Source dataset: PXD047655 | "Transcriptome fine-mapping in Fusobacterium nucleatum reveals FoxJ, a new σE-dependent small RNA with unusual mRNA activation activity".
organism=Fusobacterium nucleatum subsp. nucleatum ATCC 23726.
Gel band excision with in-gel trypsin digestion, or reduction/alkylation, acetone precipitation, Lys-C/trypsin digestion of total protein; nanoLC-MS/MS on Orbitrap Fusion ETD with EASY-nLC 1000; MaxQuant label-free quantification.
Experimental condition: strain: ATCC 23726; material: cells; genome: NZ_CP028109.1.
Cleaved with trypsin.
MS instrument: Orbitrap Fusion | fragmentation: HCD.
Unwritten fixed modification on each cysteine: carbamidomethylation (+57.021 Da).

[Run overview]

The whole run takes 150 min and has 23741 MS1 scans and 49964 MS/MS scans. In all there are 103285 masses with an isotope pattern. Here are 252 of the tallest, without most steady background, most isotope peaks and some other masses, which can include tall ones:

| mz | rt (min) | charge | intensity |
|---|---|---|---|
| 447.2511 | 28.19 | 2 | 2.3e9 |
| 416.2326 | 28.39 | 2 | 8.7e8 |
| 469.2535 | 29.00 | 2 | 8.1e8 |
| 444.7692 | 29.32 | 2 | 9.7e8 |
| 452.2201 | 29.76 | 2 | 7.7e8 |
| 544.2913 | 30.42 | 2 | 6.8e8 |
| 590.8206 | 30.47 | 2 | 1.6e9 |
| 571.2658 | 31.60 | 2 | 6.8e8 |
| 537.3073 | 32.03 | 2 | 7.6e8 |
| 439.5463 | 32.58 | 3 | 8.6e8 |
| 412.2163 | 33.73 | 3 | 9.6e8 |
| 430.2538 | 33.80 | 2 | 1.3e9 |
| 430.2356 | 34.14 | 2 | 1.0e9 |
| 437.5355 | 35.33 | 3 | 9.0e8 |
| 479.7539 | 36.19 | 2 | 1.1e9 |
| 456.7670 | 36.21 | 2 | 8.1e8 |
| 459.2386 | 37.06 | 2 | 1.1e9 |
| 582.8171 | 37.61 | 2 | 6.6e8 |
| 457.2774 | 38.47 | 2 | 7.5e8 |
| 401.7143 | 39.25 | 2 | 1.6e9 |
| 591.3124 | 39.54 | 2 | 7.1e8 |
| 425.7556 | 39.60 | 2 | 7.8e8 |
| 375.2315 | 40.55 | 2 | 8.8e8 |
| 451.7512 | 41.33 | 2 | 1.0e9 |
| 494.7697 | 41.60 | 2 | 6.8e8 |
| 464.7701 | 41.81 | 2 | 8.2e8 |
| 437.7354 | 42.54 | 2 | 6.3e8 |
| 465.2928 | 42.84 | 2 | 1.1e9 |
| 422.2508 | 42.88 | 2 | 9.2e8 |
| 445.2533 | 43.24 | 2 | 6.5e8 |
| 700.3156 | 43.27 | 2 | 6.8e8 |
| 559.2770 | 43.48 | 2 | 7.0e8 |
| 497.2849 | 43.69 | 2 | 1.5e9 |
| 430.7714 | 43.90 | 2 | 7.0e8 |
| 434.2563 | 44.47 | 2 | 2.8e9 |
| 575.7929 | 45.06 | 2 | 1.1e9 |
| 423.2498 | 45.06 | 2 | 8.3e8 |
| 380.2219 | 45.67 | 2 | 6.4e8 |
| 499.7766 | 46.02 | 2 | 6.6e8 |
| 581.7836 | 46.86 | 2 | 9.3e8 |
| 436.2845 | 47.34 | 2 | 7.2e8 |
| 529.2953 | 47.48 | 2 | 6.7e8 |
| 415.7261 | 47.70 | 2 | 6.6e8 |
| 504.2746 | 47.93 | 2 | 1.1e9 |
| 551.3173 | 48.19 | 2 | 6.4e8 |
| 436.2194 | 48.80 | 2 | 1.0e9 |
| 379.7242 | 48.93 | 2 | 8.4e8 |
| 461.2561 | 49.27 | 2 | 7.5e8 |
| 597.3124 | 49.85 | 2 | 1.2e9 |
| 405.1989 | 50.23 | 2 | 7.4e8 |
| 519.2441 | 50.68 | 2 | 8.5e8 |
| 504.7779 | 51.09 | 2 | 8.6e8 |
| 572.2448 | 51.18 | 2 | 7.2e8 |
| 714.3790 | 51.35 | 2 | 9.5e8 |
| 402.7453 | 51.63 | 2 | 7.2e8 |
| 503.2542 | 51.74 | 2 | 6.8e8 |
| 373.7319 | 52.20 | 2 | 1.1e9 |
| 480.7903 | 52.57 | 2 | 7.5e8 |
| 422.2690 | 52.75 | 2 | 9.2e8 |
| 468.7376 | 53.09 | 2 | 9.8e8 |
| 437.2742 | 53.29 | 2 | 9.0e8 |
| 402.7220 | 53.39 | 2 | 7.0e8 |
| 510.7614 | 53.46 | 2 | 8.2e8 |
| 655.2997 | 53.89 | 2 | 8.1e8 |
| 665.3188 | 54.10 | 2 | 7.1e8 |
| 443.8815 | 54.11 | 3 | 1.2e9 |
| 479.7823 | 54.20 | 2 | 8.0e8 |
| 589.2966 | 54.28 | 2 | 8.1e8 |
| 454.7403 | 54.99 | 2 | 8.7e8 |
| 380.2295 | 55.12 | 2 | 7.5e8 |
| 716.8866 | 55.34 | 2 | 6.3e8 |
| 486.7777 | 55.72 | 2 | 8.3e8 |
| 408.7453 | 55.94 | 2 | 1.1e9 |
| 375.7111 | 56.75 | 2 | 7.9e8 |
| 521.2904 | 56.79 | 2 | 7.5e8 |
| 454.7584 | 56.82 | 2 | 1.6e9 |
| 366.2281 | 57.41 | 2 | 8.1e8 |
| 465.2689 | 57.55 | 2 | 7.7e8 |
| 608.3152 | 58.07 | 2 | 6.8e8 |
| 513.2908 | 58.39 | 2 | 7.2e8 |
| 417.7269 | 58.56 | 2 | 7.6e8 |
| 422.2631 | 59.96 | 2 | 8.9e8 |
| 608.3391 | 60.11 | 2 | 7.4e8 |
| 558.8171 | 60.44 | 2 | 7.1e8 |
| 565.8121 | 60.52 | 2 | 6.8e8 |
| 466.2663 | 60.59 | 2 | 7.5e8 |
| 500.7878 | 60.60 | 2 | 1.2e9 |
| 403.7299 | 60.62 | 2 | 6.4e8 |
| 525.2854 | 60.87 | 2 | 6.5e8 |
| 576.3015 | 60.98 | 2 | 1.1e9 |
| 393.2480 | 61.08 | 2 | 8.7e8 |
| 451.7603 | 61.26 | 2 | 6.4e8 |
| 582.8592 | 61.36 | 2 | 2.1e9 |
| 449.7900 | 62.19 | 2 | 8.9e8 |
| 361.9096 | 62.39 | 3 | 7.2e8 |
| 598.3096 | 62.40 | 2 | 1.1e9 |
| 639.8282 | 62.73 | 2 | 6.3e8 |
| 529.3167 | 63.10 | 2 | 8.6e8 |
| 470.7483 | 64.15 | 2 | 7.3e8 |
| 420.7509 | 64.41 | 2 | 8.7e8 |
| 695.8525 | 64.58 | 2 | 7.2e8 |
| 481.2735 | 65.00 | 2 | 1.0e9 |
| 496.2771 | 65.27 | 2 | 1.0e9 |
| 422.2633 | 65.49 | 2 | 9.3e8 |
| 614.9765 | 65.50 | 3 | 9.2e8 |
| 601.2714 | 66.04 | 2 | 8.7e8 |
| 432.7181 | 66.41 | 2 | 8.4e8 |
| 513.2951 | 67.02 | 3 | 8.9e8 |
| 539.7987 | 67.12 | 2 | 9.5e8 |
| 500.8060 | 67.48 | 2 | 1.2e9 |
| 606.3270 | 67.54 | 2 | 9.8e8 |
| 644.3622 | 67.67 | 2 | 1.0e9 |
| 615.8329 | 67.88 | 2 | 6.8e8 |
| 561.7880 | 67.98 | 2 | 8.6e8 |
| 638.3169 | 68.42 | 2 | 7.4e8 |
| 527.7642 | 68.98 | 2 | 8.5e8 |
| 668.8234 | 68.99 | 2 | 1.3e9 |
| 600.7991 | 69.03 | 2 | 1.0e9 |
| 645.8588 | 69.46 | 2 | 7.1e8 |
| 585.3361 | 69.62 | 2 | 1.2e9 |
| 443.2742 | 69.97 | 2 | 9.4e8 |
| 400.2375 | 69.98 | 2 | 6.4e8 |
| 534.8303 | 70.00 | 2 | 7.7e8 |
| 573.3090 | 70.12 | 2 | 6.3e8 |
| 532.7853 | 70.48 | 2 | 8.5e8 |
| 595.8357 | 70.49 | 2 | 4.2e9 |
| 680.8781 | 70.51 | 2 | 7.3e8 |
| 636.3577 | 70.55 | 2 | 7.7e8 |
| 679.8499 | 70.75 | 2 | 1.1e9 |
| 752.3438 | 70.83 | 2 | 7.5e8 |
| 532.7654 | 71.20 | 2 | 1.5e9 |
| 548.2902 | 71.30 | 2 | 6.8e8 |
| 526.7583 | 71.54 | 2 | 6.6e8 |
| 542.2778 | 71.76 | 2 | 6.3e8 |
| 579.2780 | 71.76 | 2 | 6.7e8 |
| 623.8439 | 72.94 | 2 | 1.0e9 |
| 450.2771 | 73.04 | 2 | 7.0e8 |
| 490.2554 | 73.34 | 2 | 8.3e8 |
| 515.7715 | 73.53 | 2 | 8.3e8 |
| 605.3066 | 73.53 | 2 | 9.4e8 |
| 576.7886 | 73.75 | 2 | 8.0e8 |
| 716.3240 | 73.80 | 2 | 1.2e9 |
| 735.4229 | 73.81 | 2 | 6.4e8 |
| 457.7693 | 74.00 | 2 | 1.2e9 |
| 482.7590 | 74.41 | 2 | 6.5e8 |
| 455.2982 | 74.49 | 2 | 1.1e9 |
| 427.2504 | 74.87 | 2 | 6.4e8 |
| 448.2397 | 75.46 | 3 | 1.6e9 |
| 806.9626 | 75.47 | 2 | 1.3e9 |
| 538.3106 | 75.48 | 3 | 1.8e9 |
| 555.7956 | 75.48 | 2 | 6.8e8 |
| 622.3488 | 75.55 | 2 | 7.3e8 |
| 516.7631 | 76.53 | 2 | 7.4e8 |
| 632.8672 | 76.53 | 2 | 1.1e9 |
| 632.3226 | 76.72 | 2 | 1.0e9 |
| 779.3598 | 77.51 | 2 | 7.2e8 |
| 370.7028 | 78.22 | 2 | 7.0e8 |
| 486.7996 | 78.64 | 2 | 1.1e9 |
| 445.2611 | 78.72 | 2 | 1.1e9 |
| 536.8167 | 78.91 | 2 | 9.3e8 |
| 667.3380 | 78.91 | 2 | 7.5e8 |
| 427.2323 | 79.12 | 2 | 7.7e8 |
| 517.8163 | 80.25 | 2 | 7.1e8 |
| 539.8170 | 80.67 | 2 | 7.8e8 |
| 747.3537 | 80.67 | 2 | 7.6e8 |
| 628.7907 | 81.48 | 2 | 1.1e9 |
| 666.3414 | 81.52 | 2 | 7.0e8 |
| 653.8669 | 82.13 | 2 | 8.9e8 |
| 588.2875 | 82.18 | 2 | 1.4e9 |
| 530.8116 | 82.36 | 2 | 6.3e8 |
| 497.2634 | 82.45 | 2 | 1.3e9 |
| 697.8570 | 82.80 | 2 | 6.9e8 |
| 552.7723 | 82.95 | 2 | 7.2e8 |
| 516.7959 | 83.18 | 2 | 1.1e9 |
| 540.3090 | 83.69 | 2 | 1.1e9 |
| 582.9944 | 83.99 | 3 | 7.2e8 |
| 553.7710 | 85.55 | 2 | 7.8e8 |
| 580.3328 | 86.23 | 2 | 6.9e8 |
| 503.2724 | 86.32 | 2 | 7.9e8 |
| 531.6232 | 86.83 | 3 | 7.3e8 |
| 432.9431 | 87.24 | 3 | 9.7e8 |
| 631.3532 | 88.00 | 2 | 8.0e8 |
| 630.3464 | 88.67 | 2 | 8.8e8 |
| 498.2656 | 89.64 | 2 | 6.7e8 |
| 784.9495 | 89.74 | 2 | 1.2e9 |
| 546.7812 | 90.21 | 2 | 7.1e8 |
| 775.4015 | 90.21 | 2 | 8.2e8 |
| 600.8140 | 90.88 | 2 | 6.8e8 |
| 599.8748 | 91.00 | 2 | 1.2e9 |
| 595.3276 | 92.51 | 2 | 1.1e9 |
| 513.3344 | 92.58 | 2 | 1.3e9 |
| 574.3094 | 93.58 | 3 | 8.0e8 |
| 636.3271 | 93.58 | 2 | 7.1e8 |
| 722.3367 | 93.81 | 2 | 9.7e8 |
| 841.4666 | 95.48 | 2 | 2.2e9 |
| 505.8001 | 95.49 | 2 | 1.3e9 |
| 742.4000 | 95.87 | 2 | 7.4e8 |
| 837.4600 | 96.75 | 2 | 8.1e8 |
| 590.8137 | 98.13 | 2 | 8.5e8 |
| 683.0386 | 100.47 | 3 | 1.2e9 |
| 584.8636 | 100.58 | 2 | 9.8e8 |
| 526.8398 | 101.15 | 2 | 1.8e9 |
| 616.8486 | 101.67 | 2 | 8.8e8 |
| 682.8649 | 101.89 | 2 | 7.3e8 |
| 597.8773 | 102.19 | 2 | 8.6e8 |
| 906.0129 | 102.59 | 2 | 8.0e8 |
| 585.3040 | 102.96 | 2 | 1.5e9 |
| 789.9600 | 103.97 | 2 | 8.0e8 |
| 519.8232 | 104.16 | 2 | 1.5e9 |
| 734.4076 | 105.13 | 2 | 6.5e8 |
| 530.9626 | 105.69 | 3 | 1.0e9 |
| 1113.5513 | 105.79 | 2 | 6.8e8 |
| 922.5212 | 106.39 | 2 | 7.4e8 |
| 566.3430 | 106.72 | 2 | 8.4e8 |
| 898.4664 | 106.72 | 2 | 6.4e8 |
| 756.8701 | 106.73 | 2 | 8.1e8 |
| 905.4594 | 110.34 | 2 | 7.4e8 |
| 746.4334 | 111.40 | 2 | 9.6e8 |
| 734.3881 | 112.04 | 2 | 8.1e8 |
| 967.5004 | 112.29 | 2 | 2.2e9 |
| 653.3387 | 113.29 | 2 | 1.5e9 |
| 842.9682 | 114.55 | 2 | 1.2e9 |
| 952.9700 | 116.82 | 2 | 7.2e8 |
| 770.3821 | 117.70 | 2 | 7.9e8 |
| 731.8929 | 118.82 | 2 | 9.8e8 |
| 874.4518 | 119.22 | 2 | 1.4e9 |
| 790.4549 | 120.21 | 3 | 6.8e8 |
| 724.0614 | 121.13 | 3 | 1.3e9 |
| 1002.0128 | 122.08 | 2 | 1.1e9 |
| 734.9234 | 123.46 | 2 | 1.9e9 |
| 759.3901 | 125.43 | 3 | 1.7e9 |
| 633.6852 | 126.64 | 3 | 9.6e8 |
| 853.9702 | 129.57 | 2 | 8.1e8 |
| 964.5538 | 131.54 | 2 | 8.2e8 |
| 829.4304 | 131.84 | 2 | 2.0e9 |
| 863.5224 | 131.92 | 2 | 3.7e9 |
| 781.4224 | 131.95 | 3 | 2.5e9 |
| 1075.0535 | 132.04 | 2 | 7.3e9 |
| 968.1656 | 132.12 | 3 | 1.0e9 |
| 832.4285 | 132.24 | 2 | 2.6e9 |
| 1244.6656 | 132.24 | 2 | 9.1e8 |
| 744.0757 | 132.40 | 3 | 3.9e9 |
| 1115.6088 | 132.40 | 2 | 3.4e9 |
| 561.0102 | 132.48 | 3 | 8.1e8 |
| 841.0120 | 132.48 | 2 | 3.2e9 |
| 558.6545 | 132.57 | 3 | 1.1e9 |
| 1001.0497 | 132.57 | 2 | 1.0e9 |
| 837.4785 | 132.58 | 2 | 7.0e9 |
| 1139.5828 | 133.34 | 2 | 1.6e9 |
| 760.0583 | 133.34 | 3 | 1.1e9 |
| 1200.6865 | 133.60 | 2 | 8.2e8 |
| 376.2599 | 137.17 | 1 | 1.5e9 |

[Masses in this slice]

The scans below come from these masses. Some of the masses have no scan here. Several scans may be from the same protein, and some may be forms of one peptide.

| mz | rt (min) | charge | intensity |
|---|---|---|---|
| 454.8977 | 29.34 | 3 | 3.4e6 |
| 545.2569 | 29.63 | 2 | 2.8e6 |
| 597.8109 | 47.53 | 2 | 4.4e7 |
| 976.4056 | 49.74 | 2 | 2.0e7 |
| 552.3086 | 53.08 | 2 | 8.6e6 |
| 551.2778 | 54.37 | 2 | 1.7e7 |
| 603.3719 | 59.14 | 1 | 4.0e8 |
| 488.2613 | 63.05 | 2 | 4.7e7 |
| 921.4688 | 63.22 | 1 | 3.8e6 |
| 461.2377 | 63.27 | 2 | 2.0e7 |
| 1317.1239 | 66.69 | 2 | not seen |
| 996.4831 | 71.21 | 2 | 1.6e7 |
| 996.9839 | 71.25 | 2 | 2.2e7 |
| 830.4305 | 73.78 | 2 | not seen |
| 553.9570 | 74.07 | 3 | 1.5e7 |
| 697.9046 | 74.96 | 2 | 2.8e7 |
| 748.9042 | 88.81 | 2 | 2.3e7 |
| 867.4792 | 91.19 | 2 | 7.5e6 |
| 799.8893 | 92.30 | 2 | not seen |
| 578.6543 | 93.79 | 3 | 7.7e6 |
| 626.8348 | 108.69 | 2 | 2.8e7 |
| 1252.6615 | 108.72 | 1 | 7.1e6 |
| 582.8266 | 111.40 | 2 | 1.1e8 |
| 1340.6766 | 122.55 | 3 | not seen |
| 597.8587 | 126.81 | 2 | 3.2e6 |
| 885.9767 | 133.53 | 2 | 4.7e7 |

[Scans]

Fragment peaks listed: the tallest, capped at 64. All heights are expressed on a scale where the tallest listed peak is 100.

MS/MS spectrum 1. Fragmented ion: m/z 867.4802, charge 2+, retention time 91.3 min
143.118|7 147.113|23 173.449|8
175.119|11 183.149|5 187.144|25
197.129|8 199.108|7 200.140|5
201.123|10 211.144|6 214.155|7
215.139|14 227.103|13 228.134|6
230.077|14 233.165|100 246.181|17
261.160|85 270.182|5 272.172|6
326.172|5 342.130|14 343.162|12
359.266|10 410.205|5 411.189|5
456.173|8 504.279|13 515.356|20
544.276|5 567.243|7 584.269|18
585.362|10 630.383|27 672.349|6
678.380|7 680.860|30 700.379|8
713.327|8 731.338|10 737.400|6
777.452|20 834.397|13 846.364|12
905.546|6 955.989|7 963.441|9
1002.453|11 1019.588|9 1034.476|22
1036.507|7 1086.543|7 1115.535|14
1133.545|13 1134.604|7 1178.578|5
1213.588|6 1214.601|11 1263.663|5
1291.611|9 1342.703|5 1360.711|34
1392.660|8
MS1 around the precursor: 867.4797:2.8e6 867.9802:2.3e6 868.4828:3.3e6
Likeliest peptide: IFLPEDNKFN(+0.98)GVLVK
P(correct): 99%
Source protein: MORN repeat protein (HMPREF0397_1313, D5RDM8)
What each peak is: 147.11 y1, 246.18 y2, 359.27 y3, 515.36 y5, 630.38 y6, 777.45 y7, 905.55 y8, 1019.59 y9, 1263.66 y11, 1360.71 y12, 680.86 y12 2+, 737.40 y13 2+, 261.16 b2, 1342.70 y12-H2O, 672.35 y12-NH3 2+, 544.28 b9-NH3 2+, 233.17 a2, 183.15 LP-CO internal, 199.11 PE-CO internal, 211.14 LP internal, 227.10 PE internal, 230.08 DN internal, 270.18 GVL internal, 342.13 PED internal, 456.17 PEDN internal, 584.27 PEDNK internal, 731.34 PEDNKF internal

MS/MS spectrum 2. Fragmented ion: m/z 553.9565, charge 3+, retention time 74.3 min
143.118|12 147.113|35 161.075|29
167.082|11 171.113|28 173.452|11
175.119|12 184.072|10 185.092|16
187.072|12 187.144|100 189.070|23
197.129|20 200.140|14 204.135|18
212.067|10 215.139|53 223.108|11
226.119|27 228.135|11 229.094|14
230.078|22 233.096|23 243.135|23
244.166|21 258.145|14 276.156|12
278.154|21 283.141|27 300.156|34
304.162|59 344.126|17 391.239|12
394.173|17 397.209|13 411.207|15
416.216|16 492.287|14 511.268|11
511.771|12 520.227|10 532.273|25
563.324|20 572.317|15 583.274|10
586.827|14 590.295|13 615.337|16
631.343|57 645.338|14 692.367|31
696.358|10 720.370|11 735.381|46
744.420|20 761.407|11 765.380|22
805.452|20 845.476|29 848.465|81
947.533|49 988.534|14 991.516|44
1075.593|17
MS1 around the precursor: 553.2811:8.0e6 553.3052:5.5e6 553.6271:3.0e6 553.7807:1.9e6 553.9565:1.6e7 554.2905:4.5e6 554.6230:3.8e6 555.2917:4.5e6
Likeliest peptide: GMIEGPQVLYRPN(+0.98)GK
P(correct): 95%
Source protein: MORN repeat protein (HMPREF0397_1313, D5RDM8)
What each peak is: 147.11 y1, 204.14 y2, 416.22 y4, 572.32 y5, 735.38 y6, 848.47 y7, 947.53 y8, 1075.59 y9, 586.83 y10 2+, 615.34 y11 2+, 189.07 b2, 161.08 a2, 283.14 GPQ internal, 300.16 IEG internal, 397.21 IEGP internal

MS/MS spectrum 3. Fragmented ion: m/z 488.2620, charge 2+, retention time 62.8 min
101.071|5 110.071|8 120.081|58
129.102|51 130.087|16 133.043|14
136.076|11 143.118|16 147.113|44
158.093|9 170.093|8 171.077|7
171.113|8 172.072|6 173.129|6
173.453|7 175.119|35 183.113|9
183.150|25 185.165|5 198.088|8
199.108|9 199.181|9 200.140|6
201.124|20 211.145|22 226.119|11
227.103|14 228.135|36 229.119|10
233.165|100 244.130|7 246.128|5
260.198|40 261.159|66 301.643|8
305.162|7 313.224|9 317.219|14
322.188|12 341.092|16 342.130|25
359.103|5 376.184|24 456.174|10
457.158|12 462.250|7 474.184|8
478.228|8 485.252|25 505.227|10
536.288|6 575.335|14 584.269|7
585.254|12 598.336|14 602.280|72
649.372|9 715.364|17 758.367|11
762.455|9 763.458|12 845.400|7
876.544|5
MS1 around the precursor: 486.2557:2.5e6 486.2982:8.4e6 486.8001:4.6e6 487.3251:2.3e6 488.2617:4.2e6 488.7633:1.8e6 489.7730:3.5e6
Against scan 1, the neutral mass is about 758.44 Da lighter. Recurring here: that scan's b2 and y1. Moved by the same mass, divided by the ion's charge: that scan's y11 to 505.23 (y4 here), y12 to 602.28 (y5 here), y12 2+ to 301.64 (y5 2+ here).
Likeliest peptide: IFLPEDNK
P(correct): 99%
Source protein: MORN repeat protein (HMPREF0397_1313, D5RDM8)
What each peak is: 147.11 y1, 376.18 y3, 505.23 y4, 602.28 y5, 301.64 y5 2+, 261.16 b2, 715.36 b6, 129.10 y1-H2O, 130.09 y1-NH3, 244.13 y2-NH3, 584.27 y5-H2O, 585.25 y5-NH3, 845.40 y7-NH3, 233.17 a2, 183.15 LP-CO internal, 199.11 PE-CO internal, 211.15 LP internal, 227.10 PE internal, 342.13 PED internal, 456.17 PEDN internal, 120.08 immonium F

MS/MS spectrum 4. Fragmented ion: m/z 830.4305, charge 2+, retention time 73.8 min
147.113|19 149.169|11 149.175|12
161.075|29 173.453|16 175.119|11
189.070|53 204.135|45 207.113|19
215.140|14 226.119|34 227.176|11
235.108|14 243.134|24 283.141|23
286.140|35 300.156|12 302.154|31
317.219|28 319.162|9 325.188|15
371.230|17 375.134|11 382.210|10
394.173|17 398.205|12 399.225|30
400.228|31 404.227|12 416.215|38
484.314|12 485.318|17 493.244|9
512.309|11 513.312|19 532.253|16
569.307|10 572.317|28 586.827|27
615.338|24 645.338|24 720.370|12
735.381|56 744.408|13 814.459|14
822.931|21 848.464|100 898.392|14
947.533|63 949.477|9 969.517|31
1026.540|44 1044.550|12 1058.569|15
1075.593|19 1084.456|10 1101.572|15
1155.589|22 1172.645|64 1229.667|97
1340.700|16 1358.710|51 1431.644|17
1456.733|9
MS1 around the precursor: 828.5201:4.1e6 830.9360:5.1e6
The same neutral mass as scan 2, at another charge. The peaks in common include that scan's y4, y5, y6, y7, y8, y9, y10 2+ and y11 2+.
Likeliest peptide: GMIEGPQVLYRPN(+0.98)GK
P(correct): 99%
Source protein: MORN repeat protein (HMPREF0397_1313, D5RDM8)
What each peak is: 147.11 y1, 204.14 y2, 319.16 y3, 416.22 y4, 572.32 y5, 735.38 y6, 848.46 y7, 947.53 y8, 1075.59 y9, 1172.65 y10, 586.83 y10 2+, 1229.67 y11, 615.34 y11 2+, 1358.71 y12, 189.07 b2, 302.15 b3, 1456.73 b13, 398.21 y4-H2O, 1058.57 y9-NH3, 1340.70 y12-H2O, 161.08 a2, 215.14 IE-CO internal, 226.12 PQ internal, 243.13 IE internal, 283.14 GPQ internal, 300.16 IEG internal, 325.19 PQV internal, 382.21 GPQV internal, 532.25 YRPN(+0.98) internal

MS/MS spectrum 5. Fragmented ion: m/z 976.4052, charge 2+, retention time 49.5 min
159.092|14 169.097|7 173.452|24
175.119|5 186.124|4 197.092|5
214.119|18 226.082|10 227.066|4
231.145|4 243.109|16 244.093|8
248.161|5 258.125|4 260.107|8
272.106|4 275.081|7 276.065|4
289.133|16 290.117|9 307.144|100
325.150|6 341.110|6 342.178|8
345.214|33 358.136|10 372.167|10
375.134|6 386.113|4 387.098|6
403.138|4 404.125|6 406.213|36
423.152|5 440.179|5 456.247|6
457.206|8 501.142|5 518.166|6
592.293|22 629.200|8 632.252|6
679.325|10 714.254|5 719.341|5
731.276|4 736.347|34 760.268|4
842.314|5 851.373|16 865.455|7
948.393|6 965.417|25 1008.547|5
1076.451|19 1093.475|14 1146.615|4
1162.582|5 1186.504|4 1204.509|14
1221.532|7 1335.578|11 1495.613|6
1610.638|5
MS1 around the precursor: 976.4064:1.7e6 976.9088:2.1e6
Likeliest peptide: VNQDCNQQNDGSWVCK
P(correct): 99%
Source protein: MORN repeat protein (HMPREF0397_1313, D5RDM8)
What each peak is: 307.14 y2, 406.21 y3, 592.29 y4, 679.33 y5, 736.35 y6, 851.37 y7, 965.42 y8, 1093.48 y9, 1221.53 y10, 1335.58 y11, 1495.61 y12, 1610.64 y13, 214.12 b2, 342.18 b3, 457.21 b4, 731.28 b6, 289.13 y2-H2O, 290.12 y2-NH3, 948.39 y8-NH3, 1076.45 y9-NH3, 1204.51 y10-NH3, 197.09 b2-NH3, 325.15 b3-NH3, 440.18 b4-NH3, 714.25 b6-NH3, 842.31 b7-NH3, 186.12 a2, 243.11 NQ internal, 244.09 QD internal, 260.11 VC internal, 275.08 CN internal, 276.07 DC internal, 358.14 NQD internal, 403.14 CNQ internal, 404.13 QDC internal, 518.17 NQDC internal, 159.09 immonium W

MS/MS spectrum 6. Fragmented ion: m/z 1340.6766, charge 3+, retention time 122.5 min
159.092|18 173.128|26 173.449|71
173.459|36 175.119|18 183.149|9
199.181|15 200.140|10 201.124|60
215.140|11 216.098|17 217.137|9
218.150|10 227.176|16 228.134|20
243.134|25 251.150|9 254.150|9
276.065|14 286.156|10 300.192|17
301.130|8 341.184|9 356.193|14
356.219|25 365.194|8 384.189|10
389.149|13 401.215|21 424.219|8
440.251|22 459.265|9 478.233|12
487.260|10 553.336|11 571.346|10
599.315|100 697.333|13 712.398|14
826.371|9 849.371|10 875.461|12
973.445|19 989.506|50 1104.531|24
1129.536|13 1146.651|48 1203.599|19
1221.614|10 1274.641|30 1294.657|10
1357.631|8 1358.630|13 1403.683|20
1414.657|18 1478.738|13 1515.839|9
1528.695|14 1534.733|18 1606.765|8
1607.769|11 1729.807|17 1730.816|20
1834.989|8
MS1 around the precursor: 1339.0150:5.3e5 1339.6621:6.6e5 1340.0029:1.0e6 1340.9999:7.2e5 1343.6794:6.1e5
Likeliest peptide: no peptide assigned

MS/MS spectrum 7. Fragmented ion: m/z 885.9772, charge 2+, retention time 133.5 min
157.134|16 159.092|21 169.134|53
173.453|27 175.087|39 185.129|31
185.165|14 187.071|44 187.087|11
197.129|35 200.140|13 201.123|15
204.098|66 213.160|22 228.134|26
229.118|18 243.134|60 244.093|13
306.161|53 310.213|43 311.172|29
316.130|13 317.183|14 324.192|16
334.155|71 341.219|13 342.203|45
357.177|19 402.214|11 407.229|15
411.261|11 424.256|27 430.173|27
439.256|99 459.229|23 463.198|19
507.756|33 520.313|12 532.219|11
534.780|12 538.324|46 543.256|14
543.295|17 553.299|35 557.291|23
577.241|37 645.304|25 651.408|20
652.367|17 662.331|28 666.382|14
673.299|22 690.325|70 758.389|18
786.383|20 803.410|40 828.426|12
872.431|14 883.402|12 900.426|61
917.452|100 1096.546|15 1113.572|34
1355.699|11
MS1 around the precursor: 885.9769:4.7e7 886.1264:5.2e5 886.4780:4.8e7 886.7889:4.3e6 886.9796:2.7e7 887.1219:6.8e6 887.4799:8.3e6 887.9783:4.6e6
Likeliest peptide: FWENILNPVLEVLAN
P(correct): 98%
Source protein: MORN repeat protein (HMPREF0397_1313, D5RDM8)
What each peak is: 204.10 y2, 317.18 y3, 334.16 b2, 463.20 b3, 577.24 b4, 690.33 b5, 803.41 b6, 917.45 b7, 1113.57 b9, 1355.70 b11, 187.07 y2-NH3, 673.30 b5-NH3, 786.38 b6-NH3, 900.43 b7-NH3, 1096.55 b9-NH3, 306.16 a2, 662.33 a5, 310.21 PVL internal, 311.17 NPV internal, 324.19 VLE-H2O internal, 341.22 NIL internal, 342.20 VLE internal, 357.18 ENI internal, 424.26 LNPV internal, 430.17 WEN internal, 439.26 PVLE internal, 538.32 PVLEV internal, 543.26 WENI internal, 651.41 PVLEVL internal, 159.09 immonium W

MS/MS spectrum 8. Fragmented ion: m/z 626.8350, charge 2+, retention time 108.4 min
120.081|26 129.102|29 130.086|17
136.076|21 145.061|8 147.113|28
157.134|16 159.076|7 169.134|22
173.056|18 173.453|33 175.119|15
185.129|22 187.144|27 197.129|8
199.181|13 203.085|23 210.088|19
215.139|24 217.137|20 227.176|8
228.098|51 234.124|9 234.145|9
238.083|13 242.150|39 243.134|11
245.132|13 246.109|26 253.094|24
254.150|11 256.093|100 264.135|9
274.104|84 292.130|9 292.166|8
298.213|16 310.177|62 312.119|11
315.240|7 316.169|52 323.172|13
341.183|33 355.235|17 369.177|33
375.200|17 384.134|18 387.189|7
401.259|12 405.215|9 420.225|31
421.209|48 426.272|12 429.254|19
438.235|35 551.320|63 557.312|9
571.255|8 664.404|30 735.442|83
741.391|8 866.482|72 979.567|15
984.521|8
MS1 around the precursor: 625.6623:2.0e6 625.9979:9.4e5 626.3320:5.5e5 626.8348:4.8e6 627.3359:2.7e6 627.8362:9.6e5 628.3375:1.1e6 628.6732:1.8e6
Likeliest peptide: DGTLMAILQYK
P(correct): 99%
Source protein: MORN repeat protein (HMPREF0397_1313, D5RDM8)
What each peak is: 147.11 y1, 310.18 y2, 438.24 y3, 551.32 y4, 664.40 y5, 735.44 y6, 866.48 y7, 979.57 y8, 173.06 b2, 274.10 b3, 387.19 b4, 129.10 y1-H2O, 130.09 y1-NH3, 292.17 y2-H2O, 420.23 y3-H2O, 421.21 y3-NH3, 256.09 b3-H2O, 369.18 b4-H2O, 571.26 b6-H2O, 145.06 a2, 246.11 a3, 157.13 AI-CO internal, 159.08 GT internal, 185.13 AI internal, 187.14 TL-CO internal, 197.13 TL-H2O internal, 199.18 IL-CO internal, 203.09 MA internal, 215.14 TL internal, 217.14 LM-CO internal, 227.18 IL internal, 242.15 LQ internal, 245.13 LM internal, 264.14 QY-CO internal, 292.13 QY internal, 298.21 AIL internal, 316.17 LMA internal, 355.24 ILQ internal, 405.22 LQY internal, 426.27 AILQ internal, 429.25 LMAI internal, 136.08 immonium Y

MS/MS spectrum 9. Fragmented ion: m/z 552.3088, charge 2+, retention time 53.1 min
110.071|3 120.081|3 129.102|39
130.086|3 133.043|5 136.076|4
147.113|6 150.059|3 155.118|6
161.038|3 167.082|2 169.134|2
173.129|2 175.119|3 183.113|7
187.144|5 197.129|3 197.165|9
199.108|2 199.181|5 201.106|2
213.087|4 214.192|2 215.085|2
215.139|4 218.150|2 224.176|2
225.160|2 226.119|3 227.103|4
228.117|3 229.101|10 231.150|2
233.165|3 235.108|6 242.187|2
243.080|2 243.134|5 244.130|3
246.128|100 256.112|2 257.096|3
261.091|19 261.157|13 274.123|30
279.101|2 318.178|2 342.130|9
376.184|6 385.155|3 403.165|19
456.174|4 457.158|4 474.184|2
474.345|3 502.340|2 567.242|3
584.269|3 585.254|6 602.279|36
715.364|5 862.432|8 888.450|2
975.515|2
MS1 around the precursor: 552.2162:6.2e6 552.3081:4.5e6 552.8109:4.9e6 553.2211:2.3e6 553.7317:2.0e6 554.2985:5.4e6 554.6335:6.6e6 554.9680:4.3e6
Against scan 3, the neutral mass is about 128.09 Da heavier. The peaks in common include that scan's y1, y3 and y5.
Likeliest peptide: KIFLPEDNK
P(correct): 99%
Source protein: MORN repeat protein (HMPREF0397_1313, D5RDM8)
What each peak is: 147.11 y1, 261.16 y2, 376.18 y3, 602.28 y5, 715.36 y6, 862.43 y7, 975.52 y8, 242.19 b2, 502.34 b4, 129.10 y1-H2O, 130.09 y1-NH3, 244.13 y2-NH3, 584.27 y5-H2O, 585.25 y5-NH3, 224.18 b2-H2O, 225.16 b2-NH3, 214.19 a2, 474.35 a4, 342.13 PED internal, 456.17 PEDN internal, 120.08 immonium F

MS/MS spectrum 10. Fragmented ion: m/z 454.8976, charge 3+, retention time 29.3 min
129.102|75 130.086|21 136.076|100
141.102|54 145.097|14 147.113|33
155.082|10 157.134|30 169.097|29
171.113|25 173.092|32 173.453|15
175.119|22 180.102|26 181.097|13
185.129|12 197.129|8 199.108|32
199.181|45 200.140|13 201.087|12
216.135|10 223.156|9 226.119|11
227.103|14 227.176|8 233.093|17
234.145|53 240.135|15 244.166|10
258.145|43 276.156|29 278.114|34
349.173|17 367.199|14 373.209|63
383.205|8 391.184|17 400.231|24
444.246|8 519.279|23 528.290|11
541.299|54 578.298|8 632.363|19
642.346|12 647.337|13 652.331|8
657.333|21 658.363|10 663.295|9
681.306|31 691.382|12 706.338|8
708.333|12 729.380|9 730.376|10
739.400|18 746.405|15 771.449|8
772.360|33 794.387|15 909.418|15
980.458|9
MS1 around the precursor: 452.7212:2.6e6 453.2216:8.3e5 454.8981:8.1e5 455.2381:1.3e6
Likeliest peptide: IAPTSHNNQPQR
P(correct): 70%
Lower-ranked matches: DKEEIDIETAAK at M+1 [10%]
The fragments do not clearly separate these candidates.
Source protein: Diguanylate cyclase (DNF10_01625, A0A323TYA4), if the peptide is right
What each peak is (best match): 175.12 y1, 400.23 y3, 528.29 y4, 980.46 y8, 185.13 b2, 383.21 y3-NH3, 157.13 a2

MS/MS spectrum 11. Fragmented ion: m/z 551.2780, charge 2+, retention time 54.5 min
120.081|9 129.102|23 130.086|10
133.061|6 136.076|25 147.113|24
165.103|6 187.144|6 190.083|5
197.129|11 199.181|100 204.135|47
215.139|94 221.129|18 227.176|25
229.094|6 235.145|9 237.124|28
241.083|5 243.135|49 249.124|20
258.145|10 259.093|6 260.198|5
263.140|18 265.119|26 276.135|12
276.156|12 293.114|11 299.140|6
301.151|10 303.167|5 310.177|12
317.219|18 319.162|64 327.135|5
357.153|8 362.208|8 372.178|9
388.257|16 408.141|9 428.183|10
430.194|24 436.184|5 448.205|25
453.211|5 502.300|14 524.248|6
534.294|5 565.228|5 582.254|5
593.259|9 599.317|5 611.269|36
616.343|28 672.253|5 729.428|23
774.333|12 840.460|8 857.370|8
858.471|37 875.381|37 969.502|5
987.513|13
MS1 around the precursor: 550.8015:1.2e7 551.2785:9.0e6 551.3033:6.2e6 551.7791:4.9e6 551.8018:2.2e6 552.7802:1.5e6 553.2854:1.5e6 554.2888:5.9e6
Likeliest peptide: IITYYEN(+0.98)GK
P(correct): 99%
Source protein: MORN repeat protein (HMPREF0397_1313, D5RDM8)
What each peak is: 147.11 y1, 204.14 y2, 319.16 y3, 448.21 y4, 611.27 y5, 774.33 y6, 875.38 y7, 227.18 b2, 129.10 y1-H2O, 130.09 y1-NH3, 301.15 y3-H2O, 430.19 y4-H2O, 593.26 y5-H2O, 857.37 y7-H2O, 199.18 a2, 408.14 YEN(+0.98) internal, 428.18 TYY internal, 136.08 immonium Y

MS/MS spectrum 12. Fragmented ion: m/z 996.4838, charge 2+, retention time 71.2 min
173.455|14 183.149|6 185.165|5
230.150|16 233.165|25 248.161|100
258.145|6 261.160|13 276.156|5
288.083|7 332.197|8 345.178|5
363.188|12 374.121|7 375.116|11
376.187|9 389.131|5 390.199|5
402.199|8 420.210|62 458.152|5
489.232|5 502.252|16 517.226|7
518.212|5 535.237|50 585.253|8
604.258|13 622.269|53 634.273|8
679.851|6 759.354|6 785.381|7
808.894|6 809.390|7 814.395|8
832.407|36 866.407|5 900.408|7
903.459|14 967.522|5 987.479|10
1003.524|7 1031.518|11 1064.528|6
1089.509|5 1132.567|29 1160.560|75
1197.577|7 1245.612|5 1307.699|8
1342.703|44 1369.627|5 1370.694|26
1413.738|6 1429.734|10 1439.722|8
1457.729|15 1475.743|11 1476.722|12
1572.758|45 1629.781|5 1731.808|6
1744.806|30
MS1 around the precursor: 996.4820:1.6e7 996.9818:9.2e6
Likeliest peptide: FLDEEIRGAEPISN(+0.98)GDTK
P(correct): 99%
Source protein: MORN repeat protein (HMPREF0397_1313, D5RDM8)
What each peak is: 248.16 y2, 363.19 y3, 420.21 y4, 535.24 y5, 622.27 y6, 832.41 y8, 1089.51 y11, 1245.61 y12, 679.85 y13 2+, 808.89 y15 2+, 1731.81 y16, 866.41 y16 2+, 261.16 b2, 376.19 b3, 634.27 b5, 903.46 b7, 1031.52 b9, 1160.56 b10, 1370.69 b12, 1457.73 b13, 1572.76 b14, 1629.78 b15, 1744.81 b16, 230.15 y2-H2O, 345.18 y3-H2O, 402.20 y4-H2O, 517.23 y5-H2O, 518.21 y5-NH3, 604.26 y6-H2O, 814.40 y8-H2O, 1439.72 b13-H2O, 233.17 a2, 1003.52 a9, 1132.57 a10, 1342.70 a12, 1429.73 a13, 987.48 precursor-H2O 2+, 288.08 N(+0.98)GD internal, 374.12 DEE internal, 375.12 SN(+0.98)GD internal, 389.13 N(+0.98)GDT internal, 585.25 PISN(+0.98)GD internal, 809.39 y15 2+ isotope

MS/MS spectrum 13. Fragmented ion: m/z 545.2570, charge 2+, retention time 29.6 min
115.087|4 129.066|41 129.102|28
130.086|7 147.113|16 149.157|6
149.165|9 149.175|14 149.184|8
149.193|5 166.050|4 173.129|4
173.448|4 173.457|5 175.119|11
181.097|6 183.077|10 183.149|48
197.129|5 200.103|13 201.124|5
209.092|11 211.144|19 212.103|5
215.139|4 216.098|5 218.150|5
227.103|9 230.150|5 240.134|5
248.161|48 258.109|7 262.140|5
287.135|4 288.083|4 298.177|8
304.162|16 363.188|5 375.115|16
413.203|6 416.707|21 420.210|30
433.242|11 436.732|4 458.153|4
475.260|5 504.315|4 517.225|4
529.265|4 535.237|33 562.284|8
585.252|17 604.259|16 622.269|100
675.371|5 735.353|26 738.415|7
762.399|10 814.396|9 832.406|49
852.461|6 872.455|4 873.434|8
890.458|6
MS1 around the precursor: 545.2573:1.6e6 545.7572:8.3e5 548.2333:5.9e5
Relative to scan 12, the neutral mass is about 902.45 Da lighter. The peaks in common include that scan's y2, y3, y4, y5, y6 and y8. Shifted by that mass: that scan's b9 to 129.07 (b2 here), b10 to 258.11 (b3 here).
Likeliest peptide: GAEPISN(+0.98)GDTK
P(correct): 99%
Source protein: MORN repeat protein (HMPREF0397_1313, D5RDM8)
What each peak is: 147.11 y1, 248.16 y2, 363.19 y3, 420.21 y4, 535.24 y5, 622.27 y6, 735.35 y7, 832.41 y8, 416.71 y8 2+, 129.07 b2, 258.11 b3, 129.10 y1-H2O, 130.09 y1-NH3, 230.15 y2-H2O, 517.23 y5-H2O, 604.26 y6-H2O, 814.40 y8-H2O, 173.13 IS-CO internal, 183.15 PI-CO internal, 201.12 IS internal, 209.09 EP-H2O internal, 211.14 PI internal, 227.10 EP internal, 288.08 N(+0.98)GD internal, 298.18 PIS internal, 375.12 SN(+0.98)GD internal, 413.20 PISN(+0.98) internal, 585.25 PISN(+0.98)GD internal

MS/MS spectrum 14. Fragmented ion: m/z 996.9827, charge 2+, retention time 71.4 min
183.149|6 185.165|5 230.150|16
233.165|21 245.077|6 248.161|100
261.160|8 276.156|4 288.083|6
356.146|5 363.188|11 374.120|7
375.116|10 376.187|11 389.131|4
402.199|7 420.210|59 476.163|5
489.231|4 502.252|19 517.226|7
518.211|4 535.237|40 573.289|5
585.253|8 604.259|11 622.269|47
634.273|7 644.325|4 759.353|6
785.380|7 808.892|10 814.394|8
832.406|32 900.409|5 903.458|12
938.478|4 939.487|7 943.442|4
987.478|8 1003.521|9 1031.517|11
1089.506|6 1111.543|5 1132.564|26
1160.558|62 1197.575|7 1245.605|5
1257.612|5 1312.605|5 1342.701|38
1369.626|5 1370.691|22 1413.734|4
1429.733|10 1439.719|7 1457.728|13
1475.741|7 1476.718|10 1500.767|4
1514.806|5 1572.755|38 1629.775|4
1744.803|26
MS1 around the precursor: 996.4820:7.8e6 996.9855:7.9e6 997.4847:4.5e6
Likeliest peptide: FLDEEIRGAEPISN(+0.98)GDTK at M+1
P(correct): 90%
Source protein: MORN repeat protein (HMPREF0397_1313, D5RDM8)
What each peak is: 248.16 y2, 363.19 y3, 420.21 y4, 535.24 y5, 622.27 y6, 832.41 y8, 1089.51 y11, 1245.61 y12, 808.89 y15 2+, 261.16 b2, 376.19 b3, 634.27 b5, 903.46 b7, 1031.52 b9, 1160.56 b10, 1257.61 b11, 1370.69 b12, 1457.73 b13, 1572.76 b14, 1629.78 b15, 1744.80 b16, 230.15 y2-H2O, 402.20 y4-H2O, 517.23 y5-H2O, 518.21 y5-NH3, 604.26 y6-H2O, 814.39 y8-H2O, 1439.72 b13-H2O, 233.17 a2, 1003.52 a9, 1132.56 a10, 1342.70 a12, 1429.73 a13, 987.48 precursor-H2O 2+, 245.08 DE internal, 288.08 N(+0.98)GD internal, 374.12 DEE internal, 375.12 SN(+0.98)GD internal, 389.13 N(+0.98)GDT internal, 585.25 PISN(+0.98)GD internal

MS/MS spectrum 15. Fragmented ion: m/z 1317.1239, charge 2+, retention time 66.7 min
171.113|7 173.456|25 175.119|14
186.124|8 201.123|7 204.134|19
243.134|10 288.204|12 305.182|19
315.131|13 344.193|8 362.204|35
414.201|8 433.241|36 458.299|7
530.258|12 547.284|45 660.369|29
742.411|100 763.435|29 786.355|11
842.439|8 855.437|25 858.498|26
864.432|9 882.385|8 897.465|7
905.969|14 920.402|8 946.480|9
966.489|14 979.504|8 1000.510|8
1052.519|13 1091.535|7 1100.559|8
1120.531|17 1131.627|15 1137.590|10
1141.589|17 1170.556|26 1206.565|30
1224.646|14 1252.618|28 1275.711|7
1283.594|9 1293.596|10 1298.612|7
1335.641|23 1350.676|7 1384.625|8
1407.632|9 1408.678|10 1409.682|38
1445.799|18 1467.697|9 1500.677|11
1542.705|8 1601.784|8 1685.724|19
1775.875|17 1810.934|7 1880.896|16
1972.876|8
Likeliest peptide: not identified

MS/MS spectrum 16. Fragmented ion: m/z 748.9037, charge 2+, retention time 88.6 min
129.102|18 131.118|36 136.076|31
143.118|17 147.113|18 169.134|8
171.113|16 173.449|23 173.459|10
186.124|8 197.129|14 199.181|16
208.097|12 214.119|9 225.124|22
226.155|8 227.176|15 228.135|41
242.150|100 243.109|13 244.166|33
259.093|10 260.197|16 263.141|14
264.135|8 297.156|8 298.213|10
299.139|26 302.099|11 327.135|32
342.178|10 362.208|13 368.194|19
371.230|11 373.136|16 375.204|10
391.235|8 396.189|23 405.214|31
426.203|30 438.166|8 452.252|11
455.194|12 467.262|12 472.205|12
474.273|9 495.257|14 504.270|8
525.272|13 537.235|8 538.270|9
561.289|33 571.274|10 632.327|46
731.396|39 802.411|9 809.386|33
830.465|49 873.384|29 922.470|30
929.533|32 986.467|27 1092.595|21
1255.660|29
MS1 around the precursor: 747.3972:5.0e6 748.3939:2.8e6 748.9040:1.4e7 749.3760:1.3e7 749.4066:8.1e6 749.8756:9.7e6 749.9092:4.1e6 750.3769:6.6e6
Likeliest peptide: IQYYVVVAGDEIK
P(correct): 99%
Source protein: MORN repeat protein (HMPREF0397_1313, D5RDM8)
What each peak is: 147.11 y1, 260.20 y2, 504.27 y4, 561.29 y5, 632.33 y6, 731.40 y7, 830.47 y8, 929.53 y9, 1092.60 y10, 1255.66 y11, 242.15 b2, 405.21 b3, 129.10 y1-H2O, 371.23 y3-H2O, 225.12 b2-NH3, 228.14 VAG internal, 298.21 VVV internal, 302.10 GDE internal, 362.21 YVV internal, 373.14 AGDE internal, 426.20 YYV internal, 455.19 QYY internal, 525.27 YYVV internal, 136.08 immonium Y

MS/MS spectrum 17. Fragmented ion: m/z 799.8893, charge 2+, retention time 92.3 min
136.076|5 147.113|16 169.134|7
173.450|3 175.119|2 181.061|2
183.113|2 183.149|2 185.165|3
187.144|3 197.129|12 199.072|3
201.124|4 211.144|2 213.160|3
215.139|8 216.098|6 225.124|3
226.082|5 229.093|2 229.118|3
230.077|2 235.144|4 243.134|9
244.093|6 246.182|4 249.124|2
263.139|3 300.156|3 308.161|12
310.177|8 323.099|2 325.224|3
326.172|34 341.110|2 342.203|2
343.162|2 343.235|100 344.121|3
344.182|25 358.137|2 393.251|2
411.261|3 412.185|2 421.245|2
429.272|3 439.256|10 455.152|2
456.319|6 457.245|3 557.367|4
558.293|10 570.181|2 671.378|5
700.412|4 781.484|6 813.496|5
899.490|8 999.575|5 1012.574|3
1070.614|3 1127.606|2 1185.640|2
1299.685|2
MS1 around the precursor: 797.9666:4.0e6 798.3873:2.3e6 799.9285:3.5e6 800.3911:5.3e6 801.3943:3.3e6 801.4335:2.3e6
Likeliest peptide: NENNDIVEITFYK
P(correct): 99%
Source protein: MORN repeat protein (HMPREF0397_1313, D5RDM8)
What each peak is: 147.11 y1, 310.18 y2, 457.25 y3, 558.29 y4, 671.38 y5, 899.49 y7, 1012.57 y8, 1127.61 y9, 244.09 b2, 358.14 b3, 226.08 b2-H2O, 341.11 b3-NH3, 455.15 b4-NH3, 570.18 b5-NH3, 216.10 a2, 326.17 EIT-H2O internal, 342.20 IVE internal, 343.16 NDI internal, 344.12 NND internal, 344.18 EIT internal, 412.19 TFY internal, 136.08 immonium Y

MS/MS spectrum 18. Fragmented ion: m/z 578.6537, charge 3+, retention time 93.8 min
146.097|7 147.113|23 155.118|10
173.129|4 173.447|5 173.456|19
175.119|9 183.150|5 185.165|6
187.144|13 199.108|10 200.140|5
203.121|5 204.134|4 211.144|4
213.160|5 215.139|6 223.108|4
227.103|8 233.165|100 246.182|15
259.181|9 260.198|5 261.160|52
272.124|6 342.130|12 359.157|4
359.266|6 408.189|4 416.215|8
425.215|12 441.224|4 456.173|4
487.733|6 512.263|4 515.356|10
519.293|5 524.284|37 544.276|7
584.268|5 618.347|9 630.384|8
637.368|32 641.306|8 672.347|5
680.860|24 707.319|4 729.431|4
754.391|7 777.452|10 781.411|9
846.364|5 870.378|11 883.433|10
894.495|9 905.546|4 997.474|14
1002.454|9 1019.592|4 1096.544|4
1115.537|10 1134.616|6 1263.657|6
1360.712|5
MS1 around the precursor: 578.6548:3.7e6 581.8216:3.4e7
Same neutral mass as scan 1, in a different charge state, but 3 min later. Shared peaks include that scan's y5, y6, y7, y8, y9, y11, y12 and y12 2+.
Likeliest peptide: IFLPEDNKFN(+0.98)GVLVK
P(correct): 99%
Source protein: MORN repeat protein (HMPREF0397_1313, D5RDM8)
What each peak is: 147.11 y1, 246.18 y2, 359.27 y3, 515.36 y5, 630.38 y6, 777.45 y7, 905.55 y8, 1019.59 y9, 1134.62 y10, 1263.66 y11, 1360.71 y12, 680.86 y12 2+, 261.16 b2, 672.35 y12-NH3 2+, 544.28 b9-NH3 2+, 233.17 a2, 183.15 LP-CO internal, 185.17 VL-CO internal, 199.11 PE-CO internal, 211.14 LP internal, 213.16 VL internal, 227.10 PE internal, 272.12 N(+0.98)GV internal, 342.13 PED internal, 456.17 PEDN internal, 584.27 PEDNK internal

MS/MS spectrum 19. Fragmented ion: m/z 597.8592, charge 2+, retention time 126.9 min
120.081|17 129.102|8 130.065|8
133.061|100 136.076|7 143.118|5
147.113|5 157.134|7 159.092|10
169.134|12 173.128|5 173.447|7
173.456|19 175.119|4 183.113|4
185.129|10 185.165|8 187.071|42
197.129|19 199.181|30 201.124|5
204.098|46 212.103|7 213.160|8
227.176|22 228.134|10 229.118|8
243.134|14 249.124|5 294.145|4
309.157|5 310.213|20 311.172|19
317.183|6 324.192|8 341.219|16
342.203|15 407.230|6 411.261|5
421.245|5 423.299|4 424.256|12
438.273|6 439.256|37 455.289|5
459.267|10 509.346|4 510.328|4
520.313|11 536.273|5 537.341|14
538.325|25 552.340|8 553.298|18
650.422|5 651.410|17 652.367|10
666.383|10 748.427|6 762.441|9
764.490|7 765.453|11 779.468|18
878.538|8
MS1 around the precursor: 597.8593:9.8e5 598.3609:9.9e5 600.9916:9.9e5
Compared with scan 7, this peptide measures about 576.24 Da lighter. Recurring here: that scan's y2 and y3. Moved by the same mass: scan 7's b6 to 227.18 (b2 here), b7 to 341.22 (b3 here), b9 to 537.34 (b5 here), b11 to 779.47 (b7 here).
Likeliest peptide: ILNPVLEVLAN
P(correct): 99%
Source protein: MORN repeat protein (HMPREF0397_1313, D5RDM8)
What each peak is: 133.06 y1, 204.10 y2, 317.18 y3, 227.18 b2, 341.22 b3, 438.27 b4, 537.34 b5, 650.42 b6, 779.47 b7, 878.54 b8, 187.07 y2-NH3, 324.19 b3-NH3, 421.25 b4-NH3, 520.31 b5-NH3, 762.44 b7-NH3, 199.18 a2, 509.35 a5, 157.13 LA-CO internal, 169.13 PV-CO internal, 185.13 LA internal, 185.17 VL-CO internal, 197.13 PV internal, 201.12 EV-CO internal, 212.10 NP internal, 213.16 VL internal, 228.13 LN internal, 229.12 EV internal, 243.13 LE internal, 310.21 PVL internal, 311.17 NPV internal, 342.20 VLE internal, 424.26 LNPV internal, 439.26 PVLE internal, 455.29 LEVL internal, 538.33 PVLEV internal, 651.41 PVLEVL internal

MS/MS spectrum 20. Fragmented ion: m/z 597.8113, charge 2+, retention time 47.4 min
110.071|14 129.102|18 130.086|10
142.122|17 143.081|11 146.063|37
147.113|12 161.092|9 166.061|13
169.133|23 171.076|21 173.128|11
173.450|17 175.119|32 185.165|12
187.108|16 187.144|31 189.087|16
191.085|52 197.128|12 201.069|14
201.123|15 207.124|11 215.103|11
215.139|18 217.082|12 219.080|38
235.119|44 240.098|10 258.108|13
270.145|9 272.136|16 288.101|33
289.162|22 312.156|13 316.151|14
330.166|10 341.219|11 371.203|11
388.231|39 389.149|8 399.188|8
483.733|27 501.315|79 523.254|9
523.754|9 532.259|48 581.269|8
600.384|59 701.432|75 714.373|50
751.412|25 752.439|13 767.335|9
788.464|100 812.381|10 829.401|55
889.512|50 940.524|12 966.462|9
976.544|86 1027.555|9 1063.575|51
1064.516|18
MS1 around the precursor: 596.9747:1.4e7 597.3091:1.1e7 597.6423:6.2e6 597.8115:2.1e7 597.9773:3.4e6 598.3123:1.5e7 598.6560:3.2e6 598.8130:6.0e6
Likeliest peptide: MSSTSTVIVNR
P(correct): 99%
Source protein: MORN repeat protein (HMPREF0397_1313, D5RDM8)
What each peak is: 175.12 y1, 289.16 y2, 388.23 y3, 501.32 y4, 600.38 y5, 701.43 y6, 788.46 y7, 889.51 y8, 976.54 y9, 1063.58 y10, 219.08 b2, 272.14 y2-NH3, 371.20 y3-NH3, 201.07 b2-H2O, 288.10 b3-H2O, 389.15 b4-H2O, 191.09 a2, 161.09 ST-CO internal, 171.08 ST-H2O internal, 173.13 TV-CO internal, 189.09 ST internal, 201.12 TV internal

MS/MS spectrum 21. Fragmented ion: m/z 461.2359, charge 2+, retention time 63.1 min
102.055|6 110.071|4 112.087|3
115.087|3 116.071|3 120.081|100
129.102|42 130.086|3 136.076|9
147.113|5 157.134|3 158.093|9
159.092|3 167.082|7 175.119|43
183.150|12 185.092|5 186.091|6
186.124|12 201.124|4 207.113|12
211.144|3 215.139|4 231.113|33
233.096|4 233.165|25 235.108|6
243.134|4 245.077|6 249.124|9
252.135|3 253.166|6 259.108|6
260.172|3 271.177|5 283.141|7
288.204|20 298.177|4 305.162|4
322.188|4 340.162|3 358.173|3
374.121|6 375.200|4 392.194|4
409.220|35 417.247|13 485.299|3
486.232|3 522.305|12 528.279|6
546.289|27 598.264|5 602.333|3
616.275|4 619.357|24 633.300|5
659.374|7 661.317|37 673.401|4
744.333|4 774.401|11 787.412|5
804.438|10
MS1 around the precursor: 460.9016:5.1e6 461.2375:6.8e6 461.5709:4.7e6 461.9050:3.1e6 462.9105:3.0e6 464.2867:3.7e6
Likeliest peptide: FLDEEIR
P(correct): 99%
Source protein: MORN repeat protein (HMPREF0397_1313, D5RDM8)
What each peak is: 175.12 y1, 288.20 y2, 417.25 y3, 546.29 y4, 661.32 y5, 774.40 y6, 158.09 y1-NH3, 271.18 y2-NH3, 528.28 y4-H2O, 358.17 b3-H2O, 233.17 a2, 215.14 EI-CO internal, 243.13 EI internal, 245.08 DE internal, 374.12 DEE internal, 102.06 immonium E, 112.09 immonium R-NH3, 120.08 immonium F
Probably co-isolated: EFDGKGQPISFR (3+), giving 322.19 y2, 409.22 y3, 522.31 y4, 619.36 y5, 804.44 y7

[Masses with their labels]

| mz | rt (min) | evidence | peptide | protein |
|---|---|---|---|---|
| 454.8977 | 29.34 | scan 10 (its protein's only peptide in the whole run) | IAPTSHNNQPQR (uncertain) | Diguanylate cyclase (A0A323TYA4), if the peptide is right (rests on one peptide) |
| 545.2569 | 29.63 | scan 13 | GAEPISN(+0.98)GDTK | MORN repeat protein (D5RDM8) |
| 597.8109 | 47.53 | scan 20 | MSSTSTVIVNR | MORN repeat protein (D5RDM8) |
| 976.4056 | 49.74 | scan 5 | VNQDCNQQNDGSWVCK | MORN repeat protein (D5RDM8) |
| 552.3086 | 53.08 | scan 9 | KIFLPEDNK | MORN repeat protein (D5RDM8) |
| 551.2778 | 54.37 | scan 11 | IITYYEN(+0.98)GK | MORN repeat protein (D5RDM8) |
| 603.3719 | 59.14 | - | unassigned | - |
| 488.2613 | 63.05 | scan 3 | IFLPEDNK | MORN repeat protein (D5RDM8) |
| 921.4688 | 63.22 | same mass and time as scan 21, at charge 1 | FLDEEIR | MORN repeat protein (D5RDM8) |
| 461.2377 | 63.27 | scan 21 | FLDEEIR | MORN repeat protein (D5RDM8) |
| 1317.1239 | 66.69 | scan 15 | unassigned | - |
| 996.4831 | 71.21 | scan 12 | FLDEEIRGAEPISN(+0.98)GDTK | MORN repeat protein (D5RDM8) |
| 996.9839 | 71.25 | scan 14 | FLDEEIRGAEPISN(+0.98)GDTK at M+1 | MORN repeat protein (D5RDM8) |
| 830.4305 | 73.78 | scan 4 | GMIEGPQVLYRPN(+0.98)GK | MORN repeat protein (D5RDM8) |
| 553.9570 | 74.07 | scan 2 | GMIEGPQVLYRPN(+0.98)GK | MORN repeat protein (D5RDM8) |
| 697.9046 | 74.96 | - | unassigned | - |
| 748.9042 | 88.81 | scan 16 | IQYYVVVAGDEIK | MORN repeat protein (D5RDM8) |
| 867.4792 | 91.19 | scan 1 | IFLPEDNKFN(+0.98)GVLVK | MORN repeat protein (D5RDM8) |
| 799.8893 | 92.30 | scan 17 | NENNDIVEITFYK | MORN repeat protein (D5RDM8) |
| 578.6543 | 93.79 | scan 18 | IFLPEDNKFN(+0.98)GVLVK | MORN repeat protein (D5RDM8) |
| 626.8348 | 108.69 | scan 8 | DGTLMAILQYK | MORN repeat protein (D5RDM8) |
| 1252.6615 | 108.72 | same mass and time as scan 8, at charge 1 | DGTLMAILQYK | MORN repeat protein (D5RDM8) |
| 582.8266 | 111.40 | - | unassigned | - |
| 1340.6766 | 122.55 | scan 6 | unassigned | - |
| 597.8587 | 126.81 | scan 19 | ILNPVLEVLAN | MORN repeat protein (D5RDM8) |
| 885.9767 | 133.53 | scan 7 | FWENILNPVLEVLAN | MORN repeat protein (D5RDM8) |

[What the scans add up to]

- Scans 1, 2, 3, 4, 5, 7, 8, 9, 11, 12, 13, 14, 16, 17, 18, 19, 20 and 21: 15 peptides of MORN repeat protein (HMPREF0397_1313, D5RDM8). These scans cover residues 56-84, 110-124, 172-182, 205-215, 233-245, 253-277 and 285-317 of its 317 residues.